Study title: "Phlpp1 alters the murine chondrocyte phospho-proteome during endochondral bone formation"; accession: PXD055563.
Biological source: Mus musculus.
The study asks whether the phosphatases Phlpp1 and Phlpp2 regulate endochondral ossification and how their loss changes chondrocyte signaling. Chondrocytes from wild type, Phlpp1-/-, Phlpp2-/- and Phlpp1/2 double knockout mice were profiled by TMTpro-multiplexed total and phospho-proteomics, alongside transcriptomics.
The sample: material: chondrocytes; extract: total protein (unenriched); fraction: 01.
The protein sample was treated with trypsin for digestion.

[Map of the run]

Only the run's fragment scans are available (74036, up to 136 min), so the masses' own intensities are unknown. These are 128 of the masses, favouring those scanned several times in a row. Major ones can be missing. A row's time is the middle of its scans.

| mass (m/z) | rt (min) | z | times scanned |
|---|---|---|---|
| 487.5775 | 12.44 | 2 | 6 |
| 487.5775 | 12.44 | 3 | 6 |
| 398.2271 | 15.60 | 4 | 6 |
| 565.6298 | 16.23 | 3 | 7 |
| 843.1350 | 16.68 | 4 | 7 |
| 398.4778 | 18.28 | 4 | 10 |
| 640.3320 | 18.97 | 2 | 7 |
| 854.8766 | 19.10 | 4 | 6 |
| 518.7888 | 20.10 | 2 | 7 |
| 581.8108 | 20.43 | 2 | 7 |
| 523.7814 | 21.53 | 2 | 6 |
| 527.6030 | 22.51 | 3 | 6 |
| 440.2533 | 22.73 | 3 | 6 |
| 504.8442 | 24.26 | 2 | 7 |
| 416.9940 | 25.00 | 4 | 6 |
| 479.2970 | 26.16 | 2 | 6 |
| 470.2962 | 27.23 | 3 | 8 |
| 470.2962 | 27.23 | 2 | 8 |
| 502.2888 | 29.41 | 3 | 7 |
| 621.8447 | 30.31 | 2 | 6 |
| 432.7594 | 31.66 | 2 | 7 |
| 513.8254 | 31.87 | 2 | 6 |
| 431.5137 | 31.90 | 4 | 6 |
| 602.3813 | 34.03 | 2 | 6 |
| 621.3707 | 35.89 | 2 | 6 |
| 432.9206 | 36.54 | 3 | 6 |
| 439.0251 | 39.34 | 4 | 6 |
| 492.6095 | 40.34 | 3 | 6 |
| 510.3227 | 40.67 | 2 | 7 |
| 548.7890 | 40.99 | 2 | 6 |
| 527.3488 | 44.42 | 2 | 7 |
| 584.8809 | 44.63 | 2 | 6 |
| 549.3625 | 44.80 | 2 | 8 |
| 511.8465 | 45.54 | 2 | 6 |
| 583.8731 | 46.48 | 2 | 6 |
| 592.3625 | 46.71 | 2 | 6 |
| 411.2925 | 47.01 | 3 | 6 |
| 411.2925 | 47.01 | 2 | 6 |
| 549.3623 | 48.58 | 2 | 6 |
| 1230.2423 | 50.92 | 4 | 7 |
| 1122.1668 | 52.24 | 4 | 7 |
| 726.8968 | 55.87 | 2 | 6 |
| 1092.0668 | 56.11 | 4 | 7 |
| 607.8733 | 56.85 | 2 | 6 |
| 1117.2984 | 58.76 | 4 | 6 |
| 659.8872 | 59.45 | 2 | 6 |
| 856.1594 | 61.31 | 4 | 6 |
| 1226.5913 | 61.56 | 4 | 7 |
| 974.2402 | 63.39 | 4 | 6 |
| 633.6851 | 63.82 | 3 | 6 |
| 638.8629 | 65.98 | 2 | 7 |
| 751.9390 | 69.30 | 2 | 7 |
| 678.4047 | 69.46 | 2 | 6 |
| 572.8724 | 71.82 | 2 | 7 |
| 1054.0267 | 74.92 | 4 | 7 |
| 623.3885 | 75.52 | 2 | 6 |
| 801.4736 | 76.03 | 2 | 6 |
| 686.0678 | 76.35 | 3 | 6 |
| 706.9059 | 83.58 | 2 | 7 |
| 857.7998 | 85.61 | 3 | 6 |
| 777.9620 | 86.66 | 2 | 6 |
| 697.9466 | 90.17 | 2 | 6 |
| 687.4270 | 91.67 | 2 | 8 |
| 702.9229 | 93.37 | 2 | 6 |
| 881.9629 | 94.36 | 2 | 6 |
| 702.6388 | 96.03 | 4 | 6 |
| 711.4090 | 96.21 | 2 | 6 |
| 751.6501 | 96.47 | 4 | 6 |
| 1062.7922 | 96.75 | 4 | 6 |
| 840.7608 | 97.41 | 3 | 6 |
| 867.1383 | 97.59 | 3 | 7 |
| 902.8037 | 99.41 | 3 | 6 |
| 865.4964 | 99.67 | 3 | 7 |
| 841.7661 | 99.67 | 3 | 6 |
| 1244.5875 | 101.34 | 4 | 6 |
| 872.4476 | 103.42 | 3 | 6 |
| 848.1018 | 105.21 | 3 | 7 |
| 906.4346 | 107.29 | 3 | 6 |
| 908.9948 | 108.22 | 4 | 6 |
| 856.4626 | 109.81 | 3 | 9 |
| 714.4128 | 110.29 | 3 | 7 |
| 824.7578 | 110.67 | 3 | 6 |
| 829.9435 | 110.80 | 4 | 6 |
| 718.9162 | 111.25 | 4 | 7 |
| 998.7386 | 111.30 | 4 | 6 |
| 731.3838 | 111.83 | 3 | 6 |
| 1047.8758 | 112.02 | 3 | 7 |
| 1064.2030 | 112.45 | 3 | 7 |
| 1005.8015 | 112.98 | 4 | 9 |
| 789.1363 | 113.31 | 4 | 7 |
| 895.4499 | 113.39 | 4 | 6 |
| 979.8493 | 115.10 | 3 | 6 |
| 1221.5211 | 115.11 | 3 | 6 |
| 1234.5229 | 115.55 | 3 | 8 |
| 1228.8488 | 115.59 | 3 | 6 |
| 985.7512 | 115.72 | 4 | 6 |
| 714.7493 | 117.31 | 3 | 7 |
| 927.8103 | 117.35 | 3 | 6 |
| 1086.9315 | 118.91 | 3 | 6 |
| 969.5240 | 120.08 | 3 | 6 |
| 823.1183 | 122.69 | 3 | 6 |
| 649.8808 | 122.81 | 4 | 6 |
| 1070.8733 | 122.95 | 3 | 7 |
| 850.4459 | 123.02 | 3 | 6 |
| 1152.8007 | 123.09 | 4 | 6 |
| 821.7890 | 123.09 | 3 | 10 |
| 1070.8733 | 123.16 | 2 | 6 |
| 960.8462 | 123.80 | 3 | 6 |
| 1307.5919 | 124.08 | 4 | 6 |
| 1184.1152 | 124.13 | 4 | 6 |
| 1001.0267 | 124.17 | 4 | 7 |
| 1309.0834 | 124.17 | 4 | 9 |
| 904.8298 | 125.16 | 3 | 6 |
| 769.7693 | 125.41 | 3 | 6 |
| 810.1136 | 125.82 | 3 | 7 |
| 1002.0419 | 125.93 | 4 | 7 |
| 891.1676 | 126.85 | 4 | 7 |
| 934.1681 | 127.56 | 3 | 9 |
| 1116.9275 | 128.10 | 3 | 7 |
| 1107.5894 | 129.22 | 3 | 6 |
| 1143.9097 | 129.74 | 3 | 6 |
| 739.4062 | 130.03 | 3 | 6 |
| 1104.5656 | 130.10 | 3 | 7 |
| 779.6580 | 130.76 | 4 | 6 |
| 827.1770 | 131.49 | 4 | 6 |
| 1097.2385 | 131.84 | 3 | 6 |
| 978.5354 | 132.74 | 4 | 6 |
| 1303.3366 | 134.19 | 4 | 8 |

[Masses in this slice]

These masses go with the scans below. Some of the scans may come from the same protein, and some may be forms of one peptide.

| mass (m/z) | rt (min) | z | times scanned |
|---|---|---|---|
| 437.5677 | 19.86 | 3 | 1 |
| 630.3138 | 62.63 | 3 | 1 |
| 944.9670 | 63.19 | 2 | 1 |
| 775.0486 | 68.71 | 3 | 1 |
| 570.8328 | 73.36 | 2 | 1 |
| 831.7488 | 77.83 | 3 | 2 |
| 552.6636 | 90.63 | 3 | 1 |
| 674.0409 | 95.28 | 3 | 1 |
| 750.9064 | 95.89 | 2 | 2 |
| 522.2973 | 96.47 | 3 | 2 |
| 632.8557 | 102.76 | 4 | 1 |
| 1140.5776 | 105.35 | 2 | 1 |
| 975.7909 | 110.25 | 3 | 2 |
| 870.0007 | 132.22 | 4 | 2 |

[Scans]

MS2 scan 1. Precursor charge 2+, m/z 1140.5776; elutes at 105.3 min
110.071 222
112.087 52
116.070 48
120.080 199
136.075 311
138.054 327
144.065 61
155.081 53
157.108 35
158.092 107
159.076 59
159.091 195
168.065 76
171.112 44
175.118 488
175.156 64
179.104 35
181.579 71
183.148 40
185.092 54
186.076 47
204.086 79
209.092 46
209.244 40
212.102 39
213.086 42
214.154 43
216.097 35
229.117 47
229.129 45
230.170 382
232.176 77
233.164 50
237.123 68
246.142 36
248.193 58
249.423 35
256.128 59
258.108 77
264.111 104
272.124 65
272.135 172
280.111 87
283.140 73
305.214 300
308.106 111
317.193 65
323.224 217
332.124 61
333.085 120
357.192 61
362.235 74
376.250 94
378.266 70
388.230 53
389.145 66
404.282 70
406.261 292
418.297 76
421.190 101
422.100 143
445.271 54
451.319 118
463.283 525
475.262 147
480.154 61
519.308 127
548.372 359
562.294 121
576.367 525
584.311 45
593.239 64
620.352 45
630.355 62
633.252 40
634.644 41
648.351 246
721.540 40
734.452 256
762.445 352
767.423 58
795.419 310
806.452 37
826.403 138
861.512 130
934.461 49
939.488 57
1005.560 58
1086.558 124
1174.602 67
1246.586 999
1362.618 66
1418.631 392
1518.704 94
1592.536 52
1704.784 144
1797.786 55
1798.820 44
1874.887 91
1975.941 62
Peptide call: [+304.2071]-TGLWVGDC[+57.0215]FIYTSSVNR as its M+1 isotope
Confidence in the match: 99%
From: Coatomer subunit beta' (Copb2, O55029)
Explained peaks: {"112.087": "imm(R-NH3)", "120.080": "imm(F)", "136.075": "imm(Y)", "157.108": "y1-H2O", "158.092": "y1-NH3", "159.091": "imm(W)", "171.112": "int(GL)", "175.118": "y1", "272.124": "int(VGD)", "272.135": "y2-NH3", "280.111": "int(C[+57.0215]F-CO)", "305.214": "whole tag", "308.106": "int(C[+57.0215]F)", "333.085": "int(GDC[+57.0215])", "357.192": "int(GLW)", "378.266": "a1", "388.230": "y3", "406.261": "b1", "421.190": "int(C[+57.0215]FI)", "445.271": "b2-H2O", "463.283": "b2", "475.262": "y4", "480.154": "int(GDC[+57.0215]F)", "548.372": "a3", "562.294": "y5", "576.367": "b3", "734.452": "a4", "762.445": "b4", "826.403": "y7", "861.512": "b5", "939.488": "y8", "1086.558": "y9", "1246.586": "y10", "1418.631": "y12"}

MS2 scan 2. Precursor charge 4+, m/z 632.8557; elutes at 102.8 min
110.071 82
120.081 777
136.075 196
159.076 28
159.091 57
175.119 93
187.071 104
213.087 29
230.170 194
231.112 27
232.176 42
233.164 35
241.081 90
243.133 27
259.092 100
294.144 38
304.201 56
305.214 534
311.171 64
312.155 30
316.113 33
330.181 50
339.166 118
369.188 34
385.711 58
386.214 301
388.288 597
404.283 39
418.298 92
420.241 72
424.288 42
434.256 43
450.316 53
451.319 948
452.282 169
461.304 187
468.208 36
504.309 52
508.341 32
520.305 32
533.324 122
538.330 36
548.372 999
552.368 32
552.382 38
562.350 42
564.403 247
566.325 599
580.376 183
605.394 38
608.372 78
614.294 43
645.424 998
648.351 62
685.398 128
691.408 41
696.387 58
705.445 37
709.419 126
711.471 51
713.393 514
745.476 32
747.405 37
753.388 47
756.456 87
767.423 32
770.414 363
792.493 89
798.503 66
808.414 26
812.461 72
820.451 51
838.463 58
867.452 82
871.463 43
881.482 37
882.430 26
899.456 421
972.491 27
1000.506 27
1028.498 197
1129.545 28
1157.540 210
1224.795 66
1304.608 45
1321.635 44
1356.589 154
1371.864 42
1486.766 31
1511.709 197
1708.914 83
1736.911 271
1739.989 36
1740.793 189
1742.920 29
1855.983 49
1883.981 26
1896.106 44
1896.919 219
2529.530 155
Peptide call: [+304.2071]-FNFGEEEFK[+304.2071]FPPK[+304.2071]
Confidence in the match: 99%
From: ATP-dependent RNA helicase DDX1 (Ddx1, Q91VR5)
Explained peaks: {"120.081": "imm(F)", "159.076": "int(GE-CO)", "187.071": "int(GE)", "241.081": "int(EE-H2O)", "259.092": "int(EE)", "305.214": "whole tag", "316.113": "int(GEE)", "424.288": "a1", "451.319": "y1", "452.282": "b1", "538.330": "a2", "548.372": "y2", "552.382": "int(FK[+304.2071]-CO)", "566.325": "b2", "580.376": "int(FK[+304.2071])", "645.424": "y3", "685.398": "a3", "691.408": "int(EFK[+304.2071]-H2O)", "709.419": "int(EFK[+304.2071])", "713.393": "b3", "753.388": "b4-NH3", "770.414": "b4", "792.493": "y4", "838.463": "int(EEFK[+304.2071])", "871.463": "a5", "882.430": "b5-NH3", "899.456": "b5", "1000.506": "a6", "1028.498": "b6", "1129.545": "a7", "1157.540": "b7", "1224.795": "y5", "1304.608": "b8", "1371.864": "y6", "1708.914": "a9", "1736.911": "b9", "1855.983": "a10", "1883.981": "b10"}

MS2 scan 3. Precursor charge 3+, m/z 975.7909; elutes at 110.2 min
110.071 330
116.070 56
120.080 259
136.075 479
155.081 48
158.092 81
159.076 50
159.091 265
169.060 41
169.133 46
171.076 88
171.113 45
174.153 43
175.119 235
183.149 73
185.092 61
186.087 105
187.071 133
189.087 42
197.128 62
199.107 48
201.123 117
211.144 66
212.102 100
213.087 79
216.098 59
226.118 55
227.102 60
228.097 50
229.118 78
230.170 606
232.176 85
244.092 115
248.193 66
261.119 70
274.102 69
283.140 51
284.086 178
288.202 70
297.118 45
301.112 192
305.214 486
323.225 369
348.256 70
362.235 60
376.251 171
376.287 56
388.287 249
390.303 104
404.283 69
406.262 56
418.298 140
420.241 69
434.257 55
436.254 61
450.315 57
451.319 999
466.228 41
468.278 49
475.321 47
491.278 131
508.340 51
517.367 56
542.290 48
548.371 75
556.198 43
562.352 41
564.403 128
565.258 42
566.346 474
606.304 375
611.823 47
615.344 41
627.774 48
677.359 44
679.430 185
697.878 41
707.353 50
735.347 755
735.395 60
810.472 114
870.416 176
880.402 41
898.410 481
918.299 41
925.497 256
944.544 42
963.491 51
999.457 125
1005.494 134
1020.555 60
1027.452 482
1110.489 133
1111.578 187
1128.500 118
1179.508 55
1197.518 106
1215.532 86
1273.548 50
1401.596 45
Peptide call: [+304.2071]-ADDEYETSGEGQDIWDMLDK[+304.2071]
Confidence in the match: 99%
From: Tyrosyl-DNA phosphodiesterase 1 (Tdp1, Q8BJ37)
Explained peaks: {"136.075": "imm(Y)", "158.092": "int(GQ-CO)", "159.076": "int(GE-CO)", "159.091": "imm(W)", "169.060": "int(GE-H2O)", "171.076": "int(TS-H2O)", "186.087": "int(GQ)", "187.071": "int(GE)", "189.087": "int(TS)", "201.123": "int(DI-CO)", "216.098": "int(QD-CO)", "229.118": "int(DI)", "244.092": "int(QD)", "274.102": "int(SGE)", "301.112": "int(GQD)", "305.214": "whole tag", "348.256": "a1", "376.251": "b1", "451.319": "y1", "491.278": "b2", "566.346": "y2", "606.304": "b3", "679.430": "y3", "707.353": "a4", "735.347": "b4", "810.472": "y4", "870.416": "a5", "880.402": "b5-H2O", "898.410": "b5", "925.497": "y5", "999.457": "a6", "1027.452": "b6", "1110.489": "b7-H2O", "1111.578": "y6", "1128.500": "b7", "1197.518": "b8-H2O", "1215.532": "b8", "1401.596": "b10"}

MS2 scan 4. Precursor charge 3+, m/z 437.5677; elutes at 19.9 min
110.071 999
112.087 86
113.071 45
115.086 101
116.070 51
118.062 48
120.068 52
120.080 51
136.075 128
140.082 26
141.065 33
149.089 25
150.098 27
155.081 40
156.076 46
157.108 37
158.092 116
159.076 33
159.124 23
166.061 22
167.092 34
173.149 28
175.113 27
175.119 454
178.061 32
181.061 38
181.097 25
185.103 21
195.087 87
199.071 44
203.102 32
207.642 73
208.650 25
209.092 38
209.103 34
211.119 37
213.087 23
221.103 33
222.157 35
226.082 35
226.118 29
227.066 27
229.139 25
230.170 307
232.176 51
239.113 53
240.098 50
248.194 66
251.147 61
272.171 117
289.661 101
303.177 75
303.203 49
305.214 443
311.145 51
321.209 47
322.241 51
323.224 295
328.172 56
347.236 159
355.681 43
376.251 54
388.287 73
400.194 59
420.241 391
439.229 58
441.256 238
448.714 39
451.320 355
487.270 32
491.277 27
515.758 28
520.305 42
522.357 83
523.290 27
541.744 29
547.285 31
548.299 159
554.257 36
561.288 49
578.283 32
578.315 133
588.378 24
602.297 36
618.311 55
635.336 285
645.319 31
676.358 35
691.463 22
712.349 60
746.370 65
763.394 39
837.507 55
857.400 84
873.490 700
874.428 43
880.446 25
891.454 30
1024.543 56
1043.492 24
Peptide call: [+304.2071]-DQQGHLH[+15.9949]R
Confidence in the match: 90%
From: Transcription factor RelB (Relb, Q04863)
Explained peaks: {"110.071": "imm(H)", "112.087": "imm(R-NH3)", "156.076": "y2-NH3^2", "157.108": "y1-H2O", "158.092": "y1-NH3", "175.119": "y1", "289.661": "y4^2", "305.214": "whole tag", "311.145": "y2-NH3", "328.172": "y2", "420.241": "b1", "441.256": "y3", "520.305": "a2", "548.299": "b2", "561.288": "y4-NH3", "578.315": "y4", "618.311": "y5-NH3", "635.336": "y5", "676.358": "b3", "746.370": "y6-NH3", "763.394": "y6", "874.428": "y7-NH3", "891.454": "y7"}

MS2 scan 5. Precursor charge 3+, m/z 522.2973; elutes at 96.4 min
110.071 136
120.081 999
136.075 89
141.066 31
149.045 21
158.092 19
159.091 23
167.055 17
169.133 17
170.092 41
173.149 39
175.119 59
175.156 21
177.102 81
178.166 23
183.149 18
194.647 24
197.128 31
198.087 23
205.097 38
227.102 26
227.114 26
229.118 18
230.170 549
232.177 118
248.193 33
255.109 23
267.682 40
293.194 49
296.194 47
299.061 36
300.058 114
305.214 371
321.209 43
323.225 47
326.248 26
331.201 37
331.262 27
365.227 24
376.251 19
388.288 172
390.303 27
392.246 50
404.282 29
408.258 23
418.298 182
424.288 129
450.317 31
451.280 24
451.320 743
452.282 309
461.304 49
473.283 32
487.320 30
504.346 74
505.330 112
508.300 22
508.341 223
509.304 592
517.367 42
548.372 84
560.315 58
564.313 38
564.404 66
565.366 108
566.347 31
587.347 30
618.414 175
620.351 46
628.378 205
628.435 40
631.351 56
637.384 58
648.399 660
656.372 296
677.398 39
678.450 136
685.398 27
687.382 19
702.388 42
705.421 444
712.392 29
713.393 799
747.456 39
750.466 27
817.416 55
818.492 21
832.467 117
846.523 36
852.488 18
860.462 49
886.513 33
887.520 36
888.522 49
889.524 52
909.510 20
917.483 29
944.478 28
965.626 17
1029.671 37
Peptide call: [+304.2071]-FGFGFGGT[-18.0106]GK[+304.2071]
Confidence in the match: 90%
From: ATP-dependent RNA helicase DDX1 (Ddx1, Q91VR5)
Explained peaks: {"120.081": "imm(F)", "141.066": "int(GT[-18.0106])", "177.102": "int(GF-CO)", "198.087": "int(GGT[-18.0106])", "205.097": "int(GF)", "255.109": "int(GGT[-18.0106]G)", "296.194": "y3^2", "305.214": "whole tag", "424.288": "a1", "451.320": "y1", "452.282": "b1", "508.341": "y2", "509.304": "b2", "628.378": "a3", "648.399": "y4", "656.372": "b3", "685.398": "a4", "705.421": "y5", "713.393": "b4", "832.467": "a5", "852.488": "y6", "860.462": "b5", "909.510": "y7", "917.483": "b6"}

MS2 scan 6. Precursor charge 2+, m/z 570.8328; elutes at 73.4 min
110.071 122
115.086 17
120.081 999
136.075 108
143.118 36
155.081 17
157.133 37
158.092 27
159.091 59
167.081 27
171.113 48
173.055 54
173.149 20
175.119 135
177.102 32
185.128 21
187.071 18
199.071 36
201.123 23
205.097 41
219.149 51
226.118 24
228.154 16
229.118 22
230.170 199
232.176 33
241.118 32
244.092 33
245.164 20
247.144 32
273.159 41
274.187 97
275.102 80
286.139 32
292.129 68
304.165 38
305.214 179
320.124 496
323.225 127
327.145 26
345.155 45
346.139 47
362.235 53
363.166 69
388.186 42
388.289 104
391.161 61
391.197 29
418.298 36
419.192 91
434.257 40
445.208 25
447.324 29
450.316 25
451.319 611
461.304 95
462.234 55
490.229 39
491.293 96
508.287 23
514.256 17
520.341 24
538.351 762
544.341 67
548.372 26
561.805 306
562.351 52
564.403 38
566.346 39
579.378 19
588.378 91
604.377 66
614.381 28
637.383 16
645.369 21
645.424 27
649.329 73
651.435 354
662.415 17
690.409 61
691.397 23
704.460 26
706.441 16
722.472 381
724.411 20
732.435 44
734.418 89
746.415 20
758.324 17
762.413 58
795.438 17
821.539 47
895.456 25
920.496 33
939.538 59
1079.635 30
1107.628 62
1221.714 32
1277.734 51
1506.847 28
Peptide call: DGFVALSK[+304.2071]
Confidence in the match: 99%
From: ATP-dependent RNA helicase DDX1 (Ddx1, Q91VR5)
Explained peaks: {"120.081": "imm(F)", "143.118": "int(VA-CO)", "157.133": "int(AL-CO)", "171.113": "int(VA)", "173.055": "b2", "177.102": "int(GF-CO)", "185.128": "int(AL)", "201.123": "int(LS)", "205.097": "int(GF)", "219.149": "int(FV-CO)", "247.144": "int(FV)", "292.129": "a3", "304.165": "int(GFV)", "305.214": "whole tag", "320.124": "b3", "391.197": "a4", "419.192": "b4", "451.319": "y1", "462.234": "a5", "490.229": "b5", "520.341": "y2-H2O", "538.351": "y2", "651.435": "y3", "704.460": "y4-H2O", "722.472": "y4", "821.539": "y5"}

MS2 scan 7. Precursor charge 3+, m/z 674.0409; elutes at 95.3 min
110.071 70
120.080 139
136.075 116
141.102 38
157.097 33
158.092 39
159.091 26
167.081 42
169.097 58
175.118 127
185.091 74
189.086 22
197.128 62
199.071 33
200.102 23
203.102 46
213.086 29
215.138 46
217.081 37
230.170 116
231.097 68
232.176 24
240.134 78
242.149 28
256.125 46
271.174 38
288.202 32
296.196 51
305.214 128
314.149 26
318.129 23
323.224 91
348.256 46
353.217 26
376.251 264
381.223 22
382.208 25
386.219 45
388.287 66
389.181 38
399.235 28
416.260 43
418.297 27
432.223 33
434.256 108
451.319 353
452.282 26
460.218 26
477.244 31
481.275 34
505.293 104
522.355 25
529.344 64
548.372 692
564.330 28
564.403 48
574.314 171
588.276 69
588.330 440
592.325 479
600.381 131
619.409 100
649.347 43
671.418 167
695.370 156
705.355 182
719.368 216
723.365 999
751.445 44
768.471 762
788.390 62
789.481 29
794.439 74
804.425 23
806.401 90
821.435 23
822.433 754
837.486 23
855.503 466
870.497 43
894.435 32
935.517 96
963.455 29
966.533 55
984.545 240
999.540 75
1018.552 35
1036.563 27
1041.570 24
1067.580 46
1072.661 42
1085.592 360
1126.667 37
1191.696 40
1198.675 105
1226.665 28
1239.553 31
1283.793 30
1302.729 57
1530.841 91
Peptide call: [+304.2071]-EASMVITESPAALQLR
Confidence in the match: 99%
From: Stomatin (Stom, P54116)
Explained peaks: {"141.102": "int(PA-CO)", "157.097": "int(SP-CO)", "158.092": "y1-NH3", "167.081": "int(SP-H2O)", "169.097": "int(PA)", "175.118": "y1", "185.091": "int(SP)", "189.086": "int(ES-CO)", "197.128": "int(IT-H2O)", "199.071": "int(ES-H2O)", "203.102": "int(TE-CO)", "213.086": "int(TE-H2O)", "215.138": "int(IT)", "217.081": "int(ES)", "231.097": "int(TE)", "240.134": "int(PAA)", "242.149": "int(LQ)", "271.174": "y2-NH3", "288.202": "y2", "305.214": "whole tag", "318.129": "int(TES)", "353.217": "int(PAAL)", "389.181": "int(ASMV)", "399.235": "y3-NH3", "416.260": "y3", "434.256": "b1", "481.275": "int(PAALQ)", "505.293": "b2", "529.344": "y4", "564.330": "a3", "574.314": "b3-H2O", "592.325": "b3", "600.381": "y5", "671.418": "y6", "695.370": "a4", "705.355": "b4-H2O", "723.365": "b4", "751.445": "y7-NH3", "768.471": "y7", "794.439": "a5", "804.425": "b5-H2O", "822.433": "b5", "837.486": "y8-H2O", "855.503": "y8", "935.517": "b6", "966.533": "y9-H2O", "984.545": "y9", "1018.552": "b7-H2O", "1036.563": "b7", "1067.580": "y10-H2O", "1085.592": "y10", "1198.675": "y11"}

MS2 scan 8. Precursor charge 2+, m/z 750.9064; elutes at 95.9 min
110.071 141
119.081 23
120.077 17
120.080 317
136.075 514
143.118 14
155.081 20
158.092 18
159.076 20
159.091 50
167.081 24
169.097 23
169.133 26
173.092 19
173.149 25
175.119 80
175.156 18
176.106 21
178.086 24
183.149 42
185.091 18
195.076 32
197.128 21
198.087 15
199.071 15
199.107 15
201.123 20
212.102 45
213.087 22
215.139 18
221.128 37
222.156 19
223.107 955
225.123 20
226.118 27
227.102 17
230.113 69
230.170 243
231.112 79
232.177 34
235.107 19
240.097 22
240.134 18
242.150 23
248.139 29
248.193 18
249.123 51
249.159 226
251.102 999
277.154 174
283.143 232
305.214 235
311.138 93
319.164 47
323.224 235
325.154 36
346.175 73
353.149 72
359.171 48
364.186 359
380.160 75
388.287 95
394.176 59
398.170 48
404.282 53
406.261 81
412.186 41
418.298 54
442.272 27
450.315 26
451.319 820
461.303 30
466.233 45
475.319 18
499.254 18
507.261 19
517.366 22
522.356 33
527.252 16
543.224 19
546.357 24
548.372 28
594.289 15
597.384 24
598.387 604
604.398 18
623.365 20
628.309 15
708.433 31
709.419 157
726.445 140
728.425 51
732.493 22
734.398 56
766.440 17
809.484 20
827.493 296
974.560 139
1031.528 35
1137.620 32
Peptide call: SYLYFTQFK[+304.2071]
Confidence in the match: 99%
From: Myeloid-derived growth factor (Mydgf, Q9CPT4)
Explained peaks: {"120.080": "imm(F)", "136.075": "imm(Y)", "212.102": "int(TQ-H2O)", "221.128": "int(FT-CO)", "223.107": "a2", "230.113": "int(TQ)", "231.112": "int(FT-H2O)", "249.123": "int(FT)", "249.159": "int(YL-CO)", "251.102": "b2", "277.154": "int(YL)", "283.143": "int(YF-CO)", "305.214": "whole tag", "311.138": "int(YF)", "346.175": "b3-H2O", "364.186": "b3", "394.176": "int(YFT-H2O)", "412.186": "int(YFT)", "451.319": "y1", "499.254": "a4", "527.252": "b4", "598.387": "y2", "708.433": "y3-H2O", "709.419": "y3-NH3", "726.445": "y3", "809.484": "y4-H2O", "827.493": "y4", "974.560": "y5", "1137.620": "y6"}

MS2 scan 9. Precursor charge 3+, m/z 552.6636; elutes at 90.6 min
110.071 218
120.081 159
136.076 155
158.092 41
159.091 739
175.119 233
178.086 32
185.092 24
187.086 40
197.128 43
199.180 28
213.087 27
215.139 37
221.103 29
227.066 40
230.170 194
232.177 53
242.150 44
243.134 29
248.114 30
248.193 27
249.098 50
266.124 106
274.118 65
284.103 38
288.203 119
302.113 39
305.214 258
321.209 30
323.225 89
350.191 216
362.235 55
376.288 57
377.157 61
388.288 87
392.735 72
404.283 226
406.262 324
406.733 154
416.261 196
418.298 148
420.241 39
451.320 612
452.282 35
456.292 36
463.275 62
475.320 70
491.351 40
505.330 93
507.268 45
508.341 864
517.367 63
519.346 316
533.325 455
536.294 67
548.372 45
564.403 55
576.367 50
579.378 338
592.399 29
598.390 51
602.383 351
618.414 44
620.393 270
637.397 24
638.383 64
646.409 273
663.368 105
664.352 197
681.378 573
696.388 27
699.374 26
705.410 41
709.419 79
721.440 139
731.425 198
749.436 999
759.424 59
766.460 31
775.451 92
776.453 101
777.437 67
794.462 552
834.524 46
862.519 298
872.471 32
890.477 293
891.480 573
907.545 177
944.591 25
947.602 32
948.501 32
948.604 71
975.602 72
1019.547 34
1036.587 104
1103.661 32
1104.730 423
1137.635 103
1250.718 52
Peptide call: [+304.2071]-TLTEILQHQIR
Confidence in the match: 99%
From: Arylamine N-acetyltransferase 2 (Nat2, P50295) (or a close relative)
Explained peaks: {"110.071": "imm(H)", "158.092": "y1-NH3", "175.119": "y1", "288.203": "y2", "305.214": "whole tag", "406.262": "b1", "416.261": "y3", "491.351": "a2", "507.268": "int(LQHQ)", "519.346": "b2", "536.294": "y4-NH3", "592.399": "a3", "602.383": "b3-H2O", "620.393": "b3", "664.352": "y5-NH3", "681.378": "y5", "721.440": "a4", "731.425": "b4-H2O", "749.436": "b4", "777.437": "y6-NH3", "794.462": "y6", "834.524": "a5", "862.519": "b5", "907.545": "y7", "947.602": "a6", "975.602": "b6", "1036.587": "y8", "1103.661": "b7", "1137.635": "y9", "1250.718": "y10"}

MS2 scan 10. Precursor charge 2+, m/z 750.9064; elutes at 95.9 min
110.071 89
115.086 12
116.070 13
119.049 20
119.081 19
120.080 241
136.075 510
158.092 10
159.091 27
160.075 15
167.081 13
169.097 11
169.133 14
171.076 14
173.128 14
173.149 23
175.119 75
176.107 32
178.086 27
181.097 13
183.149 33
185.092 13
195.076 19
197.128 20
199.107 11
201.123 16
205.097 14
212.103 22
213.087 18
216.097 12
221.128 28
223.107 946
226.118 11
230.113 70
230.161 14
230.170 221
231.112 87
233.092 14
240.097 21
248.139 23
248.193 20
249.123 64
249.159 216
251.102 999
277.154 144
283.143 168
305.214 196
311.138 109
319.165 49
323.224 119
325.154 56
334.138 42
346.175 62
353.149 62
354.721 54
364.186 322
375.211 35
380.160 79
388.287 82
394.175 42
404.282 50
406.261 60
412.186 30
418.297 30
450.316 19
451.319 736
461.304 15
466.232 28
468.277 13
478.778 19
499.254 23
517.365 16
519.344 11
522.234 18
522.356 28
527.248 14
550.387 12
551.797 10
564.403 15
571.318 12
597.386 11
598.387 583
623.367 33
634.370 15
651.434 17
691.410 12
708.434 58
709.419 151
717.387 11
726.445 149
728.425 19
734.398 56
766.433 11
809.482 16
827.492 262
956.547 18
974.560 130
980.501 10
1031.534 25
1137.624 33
Same precursor as scan 8 and at about the same time. Shared peaks include scan 8's b3, b4, y1, y2, y3, y4, y5 and y6.
Peptide call: SYLYFTQFK[+304.2071]
Confidence in the match: 99%
From: Myeloid-derived growth factor (Mydgf, Q9CPT4)
Explained peaks: {"120.080": "imm(F)", "136.075": "imm(Y)", "212.103": "int(TQ-H2O)", "221.128": "int(FT-CO)", "223.107": "a2", "230.113": "int(TQ)", "231.112": "int(FT-H2O)", "233.092": "b2-H2O", "249.123": "int(FT)", "249.159": "int(YL-CO)", "251.102": "b2", "277.154": "int(YL)", "283.143": "int(YF-CO)", "305.214": "whole tag", "311.138": "int(YF)", "346.175": "b3-H2O", "364.186": "b3", "394.175": "int(YFT-H2O)", "412.186": "int(YFT)", "451.319": "y1", "478.778": "y5-H2O^2", "499.254": "a4", "527.248": "b4", "598.387": "y2", "708.434": "y3-H2O", "709.419": "y3-NH3", "726.445": "y3", "809.482": "y4-H2O", "827.492": "y4", "956.547": "y5-H2O", "974.560": "y5", "1137.624": "y6"}

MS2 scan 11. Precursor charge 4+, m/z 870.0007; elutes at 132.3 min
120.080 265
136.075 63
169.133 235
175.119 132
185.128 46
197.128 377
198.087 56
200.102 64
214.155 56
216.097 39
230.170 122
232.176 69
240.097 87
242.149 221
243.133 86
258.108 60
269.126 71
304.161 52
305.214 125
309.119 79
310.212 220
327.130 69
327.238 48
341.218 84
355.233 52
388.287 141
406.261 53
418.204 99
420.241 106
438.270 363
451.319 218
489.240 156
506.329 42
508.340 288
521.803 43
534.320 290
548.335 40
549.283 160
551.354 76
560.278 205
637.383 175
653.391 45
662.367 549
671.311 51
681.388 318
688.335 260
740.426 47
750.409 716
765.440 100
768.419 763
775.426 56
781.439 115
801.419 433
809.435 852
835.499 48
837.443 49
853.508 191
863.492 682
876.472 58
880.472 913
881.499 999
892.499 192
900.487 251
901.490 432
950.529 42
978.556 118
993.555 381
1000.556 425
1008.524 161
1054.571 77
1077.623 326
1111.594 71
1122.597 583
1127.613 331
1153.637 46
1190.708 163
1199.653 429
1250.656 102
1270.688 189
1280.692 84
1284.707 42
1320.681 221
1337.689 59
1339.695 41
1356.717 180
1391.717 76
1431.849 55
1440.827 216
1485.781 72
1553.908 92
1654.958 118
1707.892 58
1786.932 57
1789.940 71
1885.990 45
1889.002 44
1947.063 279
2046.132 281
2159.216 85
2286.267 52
Peptide call: [+304.2071]-TGAFSIPVIQIVYETLK[+304.2071]DQQEGK[+304.2071]
Confidence in the match: 99%
From: ATP-dependent RNA helicase DDX1 (Ddx1, Q91VR5)
Explained peaks: {"120.080": "imm(F)", "136.075": "imm(Y)", "305.214": "whole tag", "310.212": "int(IPV)", "341.218": "int(VIQ)", "355.233": "int(IQI)", "406.261": "b1", "438.270": "int(PVIQ)", "451.319": "y1", "506.329": "a3", "508.340": "y2", "534.320": "b3", "551.354": "int(PVIQI)", "637.383": "y3", "653.391": "a4", "681.388": "b4", "740.426": "a5", "750.409": "b5-H2O", "765.440": "y4", "768.419": "b5", "853.508": "a6", "863.492": "b6-H2O", "876.472": "y5-NH3", "881.499": "b6", "892.499": "y10^2", "978.556": "b7", "1008.524": "y6", "1077.623": "b8", "1190.708": "b9", "1431.849": "b11", "1440.827": "y7", "1553.908": "y8", "1654.958": "y9", "1947.063": "y11", "2046.132": "y12", "2159.216": "y13"}

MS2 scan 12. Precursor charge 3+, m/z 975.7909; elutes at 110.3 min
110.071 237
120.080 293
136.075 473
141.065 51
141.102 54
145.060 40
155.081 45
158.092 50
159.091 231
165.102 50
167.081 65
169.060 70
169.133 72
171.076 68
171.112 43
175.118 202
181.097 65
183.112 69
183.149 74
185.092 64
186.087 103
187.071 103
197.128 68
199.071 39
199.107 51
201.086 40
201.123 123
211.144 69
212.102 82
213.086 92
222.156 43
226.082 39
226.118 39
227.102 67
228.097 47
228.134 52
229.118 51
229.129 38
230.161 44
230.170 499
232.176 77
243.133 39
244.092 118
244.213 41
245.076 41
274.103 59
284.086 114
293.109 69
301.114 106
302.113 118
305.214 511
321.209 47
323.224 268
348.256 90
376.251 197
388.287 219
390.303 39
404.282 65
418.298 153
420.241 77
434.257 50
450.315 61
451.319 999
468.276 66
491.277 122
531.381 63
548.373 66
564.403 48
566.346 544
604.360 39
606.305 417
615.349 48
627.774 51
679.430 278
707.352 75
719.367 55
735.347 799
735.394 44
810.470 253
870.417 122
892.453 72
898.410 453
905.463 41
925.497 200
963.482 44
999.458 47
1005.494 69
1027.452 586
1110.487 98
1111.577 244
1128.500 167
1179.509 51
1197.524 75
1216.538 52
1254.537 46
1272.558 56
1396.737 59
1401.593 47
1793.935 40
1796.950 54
Same precursor as scan 3 and at about the same time. Recurring here: that scan's b7, b10, y1, y2, y3, y4, y5 and y6.
Peptide call: [+304.2071]-ADDEYETSGEGQDIWDMLDK[+304.2071]
Confidence in the match: 99%
From: Tyrosyl-DNA phosphodiesterase 1 (Tdp1, Q8BJ37)
Explained peaks: {"136.075": "imm(Y)", "145.060": "int(SG)", "158.092": "int(GQ-CO)", "159.091": "imm(W)", "169.060": "int(GE-H2O)", "186.087": "int(GQ)", "187.071": "int(GE)", "201.123": "int(DI-CO)", "229.118": "int(DI)", "244.092": "int(QD)", "245.076": "int(DE)", "274.103": "int(SGE)", "301.114": "int(GQD)", "302.113": "int(WD)", "305.214": "whole tag", "348.256": "a1", "376.251": "b1", "451.319": "y1", "491.277": "b2", "566.346": "y2", "606.305": "b3", "679.430": "y3", "707.352": "a4", "735.347": "b4", "810.470": "y4", "870.417": "a5", "898.410": "b5", "925.497": "y5", "999.458": "a6", "1027.452": "b6", "1110.487": "b7-H2O", "1111.577": "y6", "1128.500": "b7", "1197.524": "b8-H2O", "1254.537": "b9-H2O", "1272.558": "b9", "1401.593": "b10"}

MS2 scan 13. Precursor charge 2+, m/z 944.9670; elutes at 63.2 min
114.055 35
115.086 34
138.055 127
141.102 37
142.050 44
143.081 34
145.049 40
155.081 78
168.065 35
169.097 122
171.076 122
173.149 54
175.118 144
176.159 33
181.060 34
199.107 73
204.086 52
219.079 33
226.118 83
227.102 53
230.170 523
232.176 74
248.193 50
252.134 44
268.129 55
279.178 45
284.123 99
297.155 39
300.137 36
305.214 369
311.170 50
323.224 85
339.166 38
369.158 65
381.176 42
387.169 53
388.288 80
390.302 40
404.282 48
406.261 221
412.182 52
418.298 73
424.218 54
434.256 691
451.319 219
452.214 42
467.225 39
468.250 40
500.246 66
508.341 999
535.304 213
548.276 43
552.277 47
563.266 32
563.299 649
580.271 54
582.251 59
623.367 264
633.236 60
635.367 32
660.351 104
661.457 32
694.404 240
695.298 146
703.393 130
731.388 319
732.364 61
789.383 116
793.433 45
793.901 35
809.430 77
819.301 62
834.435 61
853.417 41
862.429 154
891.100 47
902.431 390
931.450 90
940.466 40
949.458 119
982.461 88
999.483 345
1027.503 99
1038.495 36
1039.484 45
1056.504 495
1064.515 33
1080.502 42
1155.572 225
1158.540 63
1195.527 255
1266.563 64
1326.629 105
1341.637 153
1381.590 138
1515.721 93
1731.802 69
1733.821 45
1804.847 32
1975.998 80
Peptide call: [+304.2071]-EEPAMSMDAN[+0.9840]GK[+304.2071]
Confidence in the match: 99%
From: Coatomer subunit beta' (Copb2, O55029)
Explained peaks: {"141.102": "int(PA-CO)", "169.097": "int(PA)", "199.107": "int(EP-CO)", "219.079": "int(MS)", "227.102": "int(EP)", "300.137": "int(PAM)", "305.214": "whole tag", "387.169": "int(PAMS)", "406.261": "a1", "434.256": "b1", "451.319": "y1", "508.341": "y2", "535.304": "a2", "563.299": "b2", "623.367": "y3", "633.236": "int(PAMSMD)", "660.351": "b3", "694.404": "y4", "703.393": "a4", "731.388": "b4", "809.430": "y5", "834.435": "a5", "862.429": "b5", "931.450": "b6-H2O", "940.466": "y6", "949.458": "b6", "1027.503": "y7", "1080.502": "b7", "1158.540": "y8", "1195.527": "b8", "1266.563": "b9", "1326.629": "y10", "1381.590": "b10"}

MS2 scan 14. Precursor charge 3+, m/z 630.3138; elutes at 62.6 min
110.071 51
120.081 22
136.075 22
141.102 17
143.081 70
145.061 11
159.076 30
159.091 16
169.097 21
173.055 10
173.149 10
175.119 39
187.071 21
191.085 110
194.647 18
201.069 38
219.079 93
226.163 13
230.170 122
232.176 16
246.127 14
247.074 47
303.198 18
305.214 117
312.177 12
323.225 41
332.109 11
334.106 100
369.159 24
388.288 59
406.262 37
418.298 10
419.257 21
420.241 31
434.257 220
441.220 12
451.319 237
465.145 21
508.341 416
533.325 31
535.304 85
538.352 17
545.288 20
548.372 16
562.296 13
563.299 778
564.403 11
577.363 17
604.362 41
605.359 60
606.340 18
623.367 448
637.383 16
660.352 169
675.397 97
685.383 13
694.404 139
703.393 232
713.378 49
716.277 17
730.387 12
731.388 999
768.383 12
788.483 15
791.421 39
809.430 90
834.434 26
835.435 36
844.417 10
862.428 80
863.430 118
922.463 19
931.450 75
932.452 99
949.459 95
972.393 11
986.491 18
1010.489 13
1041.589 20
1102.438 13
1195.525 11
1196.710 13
Same neutral mass as scan 13, in a different charge state. Recurring here: scan 13's b5, b6, b8, y1, y2, y3, y4 and y5.
Peptide call: [+304.2071]-EEPAMSMDAN[+0.9840]GK[+304.2071]
Confidence in the match: 99%
From: Coatomer subunit beta' (Copb2, O55029)
Explained peaks: {"141.102": "int(PA-CO)", "145.061": "int(N[+0.9840]G-CO)", "159.076": "int(DA-CO)", "169.097": "int(PA)", "173.055": "int(N[+0.9840]G)", "187.071": "int(DA)", "191.085": "int(MS-CO)", "201.069": "int(MS-H2O)", "219.079": "int(MS)", "226.163": "y1^2", "247.074": "int(MD)", "305.214": "whole tag", "334.106": "int(SMD)", "406.262": "a1", "434.257": "b1", "451.319": "y1", "465.145": "int(MSMD)", "508.341": "y2", "535.304": "a2", "545.288": "b2-H2O", "563.299": "b2", "605.359": "y3-H2O", "606.340": "y3-NH3", "623.367": "y3", "660.352": "b3", "694.404": "y4", "703.393": "a4", "713.378": "b4-H2O", "731.388": "b4", "791.421": "y5-H2O", "809.430": "y5", "834.434": "a5", "844.417": "b5-H2O", "862.428": "b5", "922.463": "y6-H2O", "931.450": "b6-H2O", "949.459": "b6", "1195.525": "b8"}

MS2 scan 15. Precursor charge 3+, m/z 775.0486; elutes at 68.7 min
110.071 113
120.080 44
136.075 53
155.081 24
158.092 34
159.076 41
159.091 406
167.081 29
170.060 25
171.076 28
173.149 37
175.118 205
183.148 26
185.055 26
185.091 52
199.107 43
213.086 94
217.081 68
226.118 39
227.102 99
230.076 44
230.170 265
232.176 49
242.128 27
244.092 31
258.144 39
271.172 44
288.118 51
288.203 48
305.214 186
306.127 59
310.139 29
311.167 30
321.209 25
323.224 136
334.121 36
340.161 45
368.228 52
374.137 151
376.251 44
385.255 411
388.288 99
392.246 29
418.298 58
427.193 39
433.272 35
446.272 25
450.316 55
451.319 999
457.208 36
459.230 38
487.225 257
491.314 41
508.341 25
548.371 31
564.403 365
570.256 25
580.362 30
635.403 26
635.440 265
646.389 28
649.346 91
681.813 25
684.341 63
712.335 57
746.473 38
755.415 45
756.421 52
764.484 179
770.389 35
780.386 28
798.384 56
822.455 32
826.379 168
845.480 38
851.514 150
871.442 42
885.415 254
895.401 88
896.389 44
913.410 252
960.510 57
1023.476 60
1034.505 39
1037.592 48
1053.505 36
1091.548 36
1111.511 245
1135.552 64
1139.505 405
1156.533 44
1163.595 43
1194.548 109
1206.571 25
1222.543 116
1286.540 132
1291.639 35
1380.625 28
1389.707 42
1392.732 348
Peptide call: DNTRPGANSPEM[+15.9949]WSEAIK[+304.2071]
Confidence in the match: 99%
From: ATP-dependent RNA helicase DDX1 (Ddx1, Q91VR5)
Explained peaks: {"155.081": "int(PG)", "159.091": "imm(W)", "167.081": "int(SP-H2O)", "185.091": "int(SP)", "199.107": "int(PE-CO)", "217.081": "int(SE)", "226.118": "int(PGA)", "227.102": "int(PE)", "230.076": "b2", "288.118": "int(SEA)", "305.214": "whole tag", "306.127": "int(M[+15.9949]W-CO)", "334.121": "int(M[+15.9949]W)", "340.161": "int(PGAN)", "374.137": "int(PEM[+15.9949])", "427.193": "int(PGANS)", "451.319": "y1", "457.208": "b9^2", "459.230": "a4", "487.225": "b4", "564.403": "y2", "570.256": "b11^2", "635.440": "y3", "684.341": "a7", "712.335": "b7", "746.473": "y4-H2O", "764.484": "y4", "798.384": "a8", "826.379": "b8", "851.514": "y5", "885.415": "a9", "895.401": "b9-H2O", "896.389": "b9-NH3", "913.410": "b9", "1037.592": "y6", "1111.511": "a11", "1139.505": "b11", "1222.543": "b12-CH4SO", "1286.540": "b12"}

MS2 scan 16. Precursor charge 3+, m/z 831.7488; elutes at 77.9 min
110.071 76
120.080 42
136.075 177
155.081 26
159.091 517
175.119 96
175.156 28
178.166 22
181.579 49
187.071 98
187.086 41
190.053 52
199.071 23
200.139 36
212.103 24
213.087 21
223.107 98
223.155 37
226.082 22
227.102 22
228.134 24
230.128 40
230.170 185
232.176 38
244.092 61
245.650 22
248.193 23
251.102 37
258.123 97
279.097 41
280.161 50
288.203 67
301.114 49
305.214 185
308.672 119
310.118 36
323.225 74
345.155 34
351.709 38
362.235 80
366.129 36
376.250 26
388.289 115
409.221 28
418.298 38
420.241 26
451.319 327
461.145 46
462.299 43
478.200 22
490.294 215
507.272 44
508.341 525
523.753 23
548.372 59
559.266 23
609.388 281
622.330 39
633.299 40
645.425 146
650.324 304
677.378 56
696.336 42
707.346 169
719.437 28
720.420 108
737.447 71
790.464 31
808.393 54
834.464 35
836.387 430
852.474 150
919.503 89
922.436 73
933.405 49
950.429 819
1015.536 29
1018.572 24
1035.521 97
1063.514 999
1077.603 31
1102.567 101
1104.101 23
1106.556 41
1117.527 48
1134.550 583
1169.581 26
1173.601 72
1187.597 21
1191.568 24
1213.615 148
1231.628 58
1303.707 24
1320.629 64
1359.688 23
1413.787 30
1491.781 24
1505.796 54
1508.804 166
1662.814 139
Peptide call: [+304.2071]-GQC[+57.0215]GENLAWASYDQTGK[+304.2071]
Confidence in the match: 99%
From: Golgi-associated plant pathogenesis-related protein 1 (Glipr2, Q9CYL5)
Explained peaks: {"136.075": "imm(Y)", "159.091": "imm(W)", "187.071": "int(GE)", "200.139": "int(NL-CO)", "223.107": "int(SY-CO)", "226.082": "int(EN-H2O)", "228.134": "int(NL)", "230.128": "int(AW-CO)", "244.092": "int(EN)", "251.102": "int(SY)", "258.123": "int(AW)", "279.097": "int(YD)", "301.114": "int(GEN)", "305.214": "whole tag", "345.155": "int(WAS)", "362.235": "b1", "366.129": "int(SYD)", "451.319": "y1", "461.145": "int(C[+57.0215]GEN)", "462.299": "a2", "490.294": "b2", "508.341": "y2", "609.388": "y3", "622.330": "a3", "633.299": "b3-NH3", "650.324": "b3", "707.346": "b4", "719.437": "y4-H2O", "720.420": "y4-NH3", "737.447": "y4", "808.393": "a5", "834.464": "y5-H2O", "836.387": "b5", "852.474": "y5", "922.436": "a6", "933.405": "b6-NH3", "950.429": "b6", "1015.536": "y6", "1035.521": "a7", "1063.514": "b7", "1102.567": "y7", "1106.556": "a8", "1117.527": "b8-NH3", "1134.550": "b8", "1173.601": "y8", "1320.629": "b9", "1359.688": "y9"}

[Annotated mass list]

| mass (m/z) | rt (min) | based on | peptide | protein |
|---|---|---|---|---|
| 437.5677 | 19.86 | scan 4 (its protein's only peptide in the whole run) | [+304.2071]-DQQGHLH[+15.9949]R | Relb (rests on one peptide) |
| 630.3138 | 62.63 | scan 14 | [+304.2071]-EEPAMSMDAN[+0.9840]GK[+304.2071] | Copb2 |
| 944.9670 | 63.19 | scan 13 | [+304.2071]-EEPAMSMDAN[+0.9840]GK[+304.2071] | Copb2 |
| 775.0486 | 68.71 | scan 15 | DNTRPGANSPEM[+15.9949]WSEAIK[+304.2071] | Ddx1 |
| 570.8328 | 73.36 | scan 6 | DGFVALSK[+304.2071] | Ddx1 |
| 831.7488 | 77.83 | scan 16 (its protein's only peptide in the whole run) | [+304.2071]-GQC[+57.0215]GENLAWASYDQTGK[+304.2071] | Glipr2 (rests on one peptide) |
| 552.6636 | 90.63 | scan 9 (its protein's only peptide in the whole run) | [+304.2071]-TLTEILQHQIR | Nat2 (or a close relative) (rests on one peptide) |
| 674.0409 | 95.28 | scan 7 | [+304.2071]-EASMVITESPAALQLR | Stom |
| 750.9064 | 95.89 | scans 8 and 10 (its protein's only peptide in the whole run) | SYLYFTQFK[+304.2071] | Mydgf (rests on one peptide) |
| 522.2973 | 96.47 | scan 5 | [+304.2071]-FGFGFGGT[-18.0106]GK[+304.2071] | Ddx1 |
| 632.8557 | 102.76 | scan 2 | [+304.2071]-FNFGEEEFK[+304.2071]FPPK[+304.2071] | Ddx1 |
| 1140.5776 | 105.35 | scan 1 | [+304.2071]-TGLWVGDC[+57.0215]FIYTSSVNR as its M+1 isotope | Copb2 |
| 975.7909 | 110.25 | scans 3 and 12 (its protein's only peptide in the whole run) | [+304.2071]-ADDEYETSGEGQDIWDMLDK[+304.2071] | Tdp1 (rests on one peptide) |
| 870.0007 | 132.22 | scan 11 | [+304.2071]-TGAFSIPVIQIVYETLK[+304.2071]DQQEGK[+304.2071] | Ddx1 |

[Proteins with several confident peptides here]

- Scans 1, 13 and 14: 2 peptides of Coatomer subunit beta' (Copb2, O55029). These scans cover residues 302-313 and 526-542 of its 905 residues.
- Scans 2, 5, 6, 11 and 15: 5 peptides of ATP-dependent RNA helicase DDX1 (Ddx1, Q91VR5). These scans cover residues 53-75, 163-172, 240-260 and 473-490 of its 740 residues.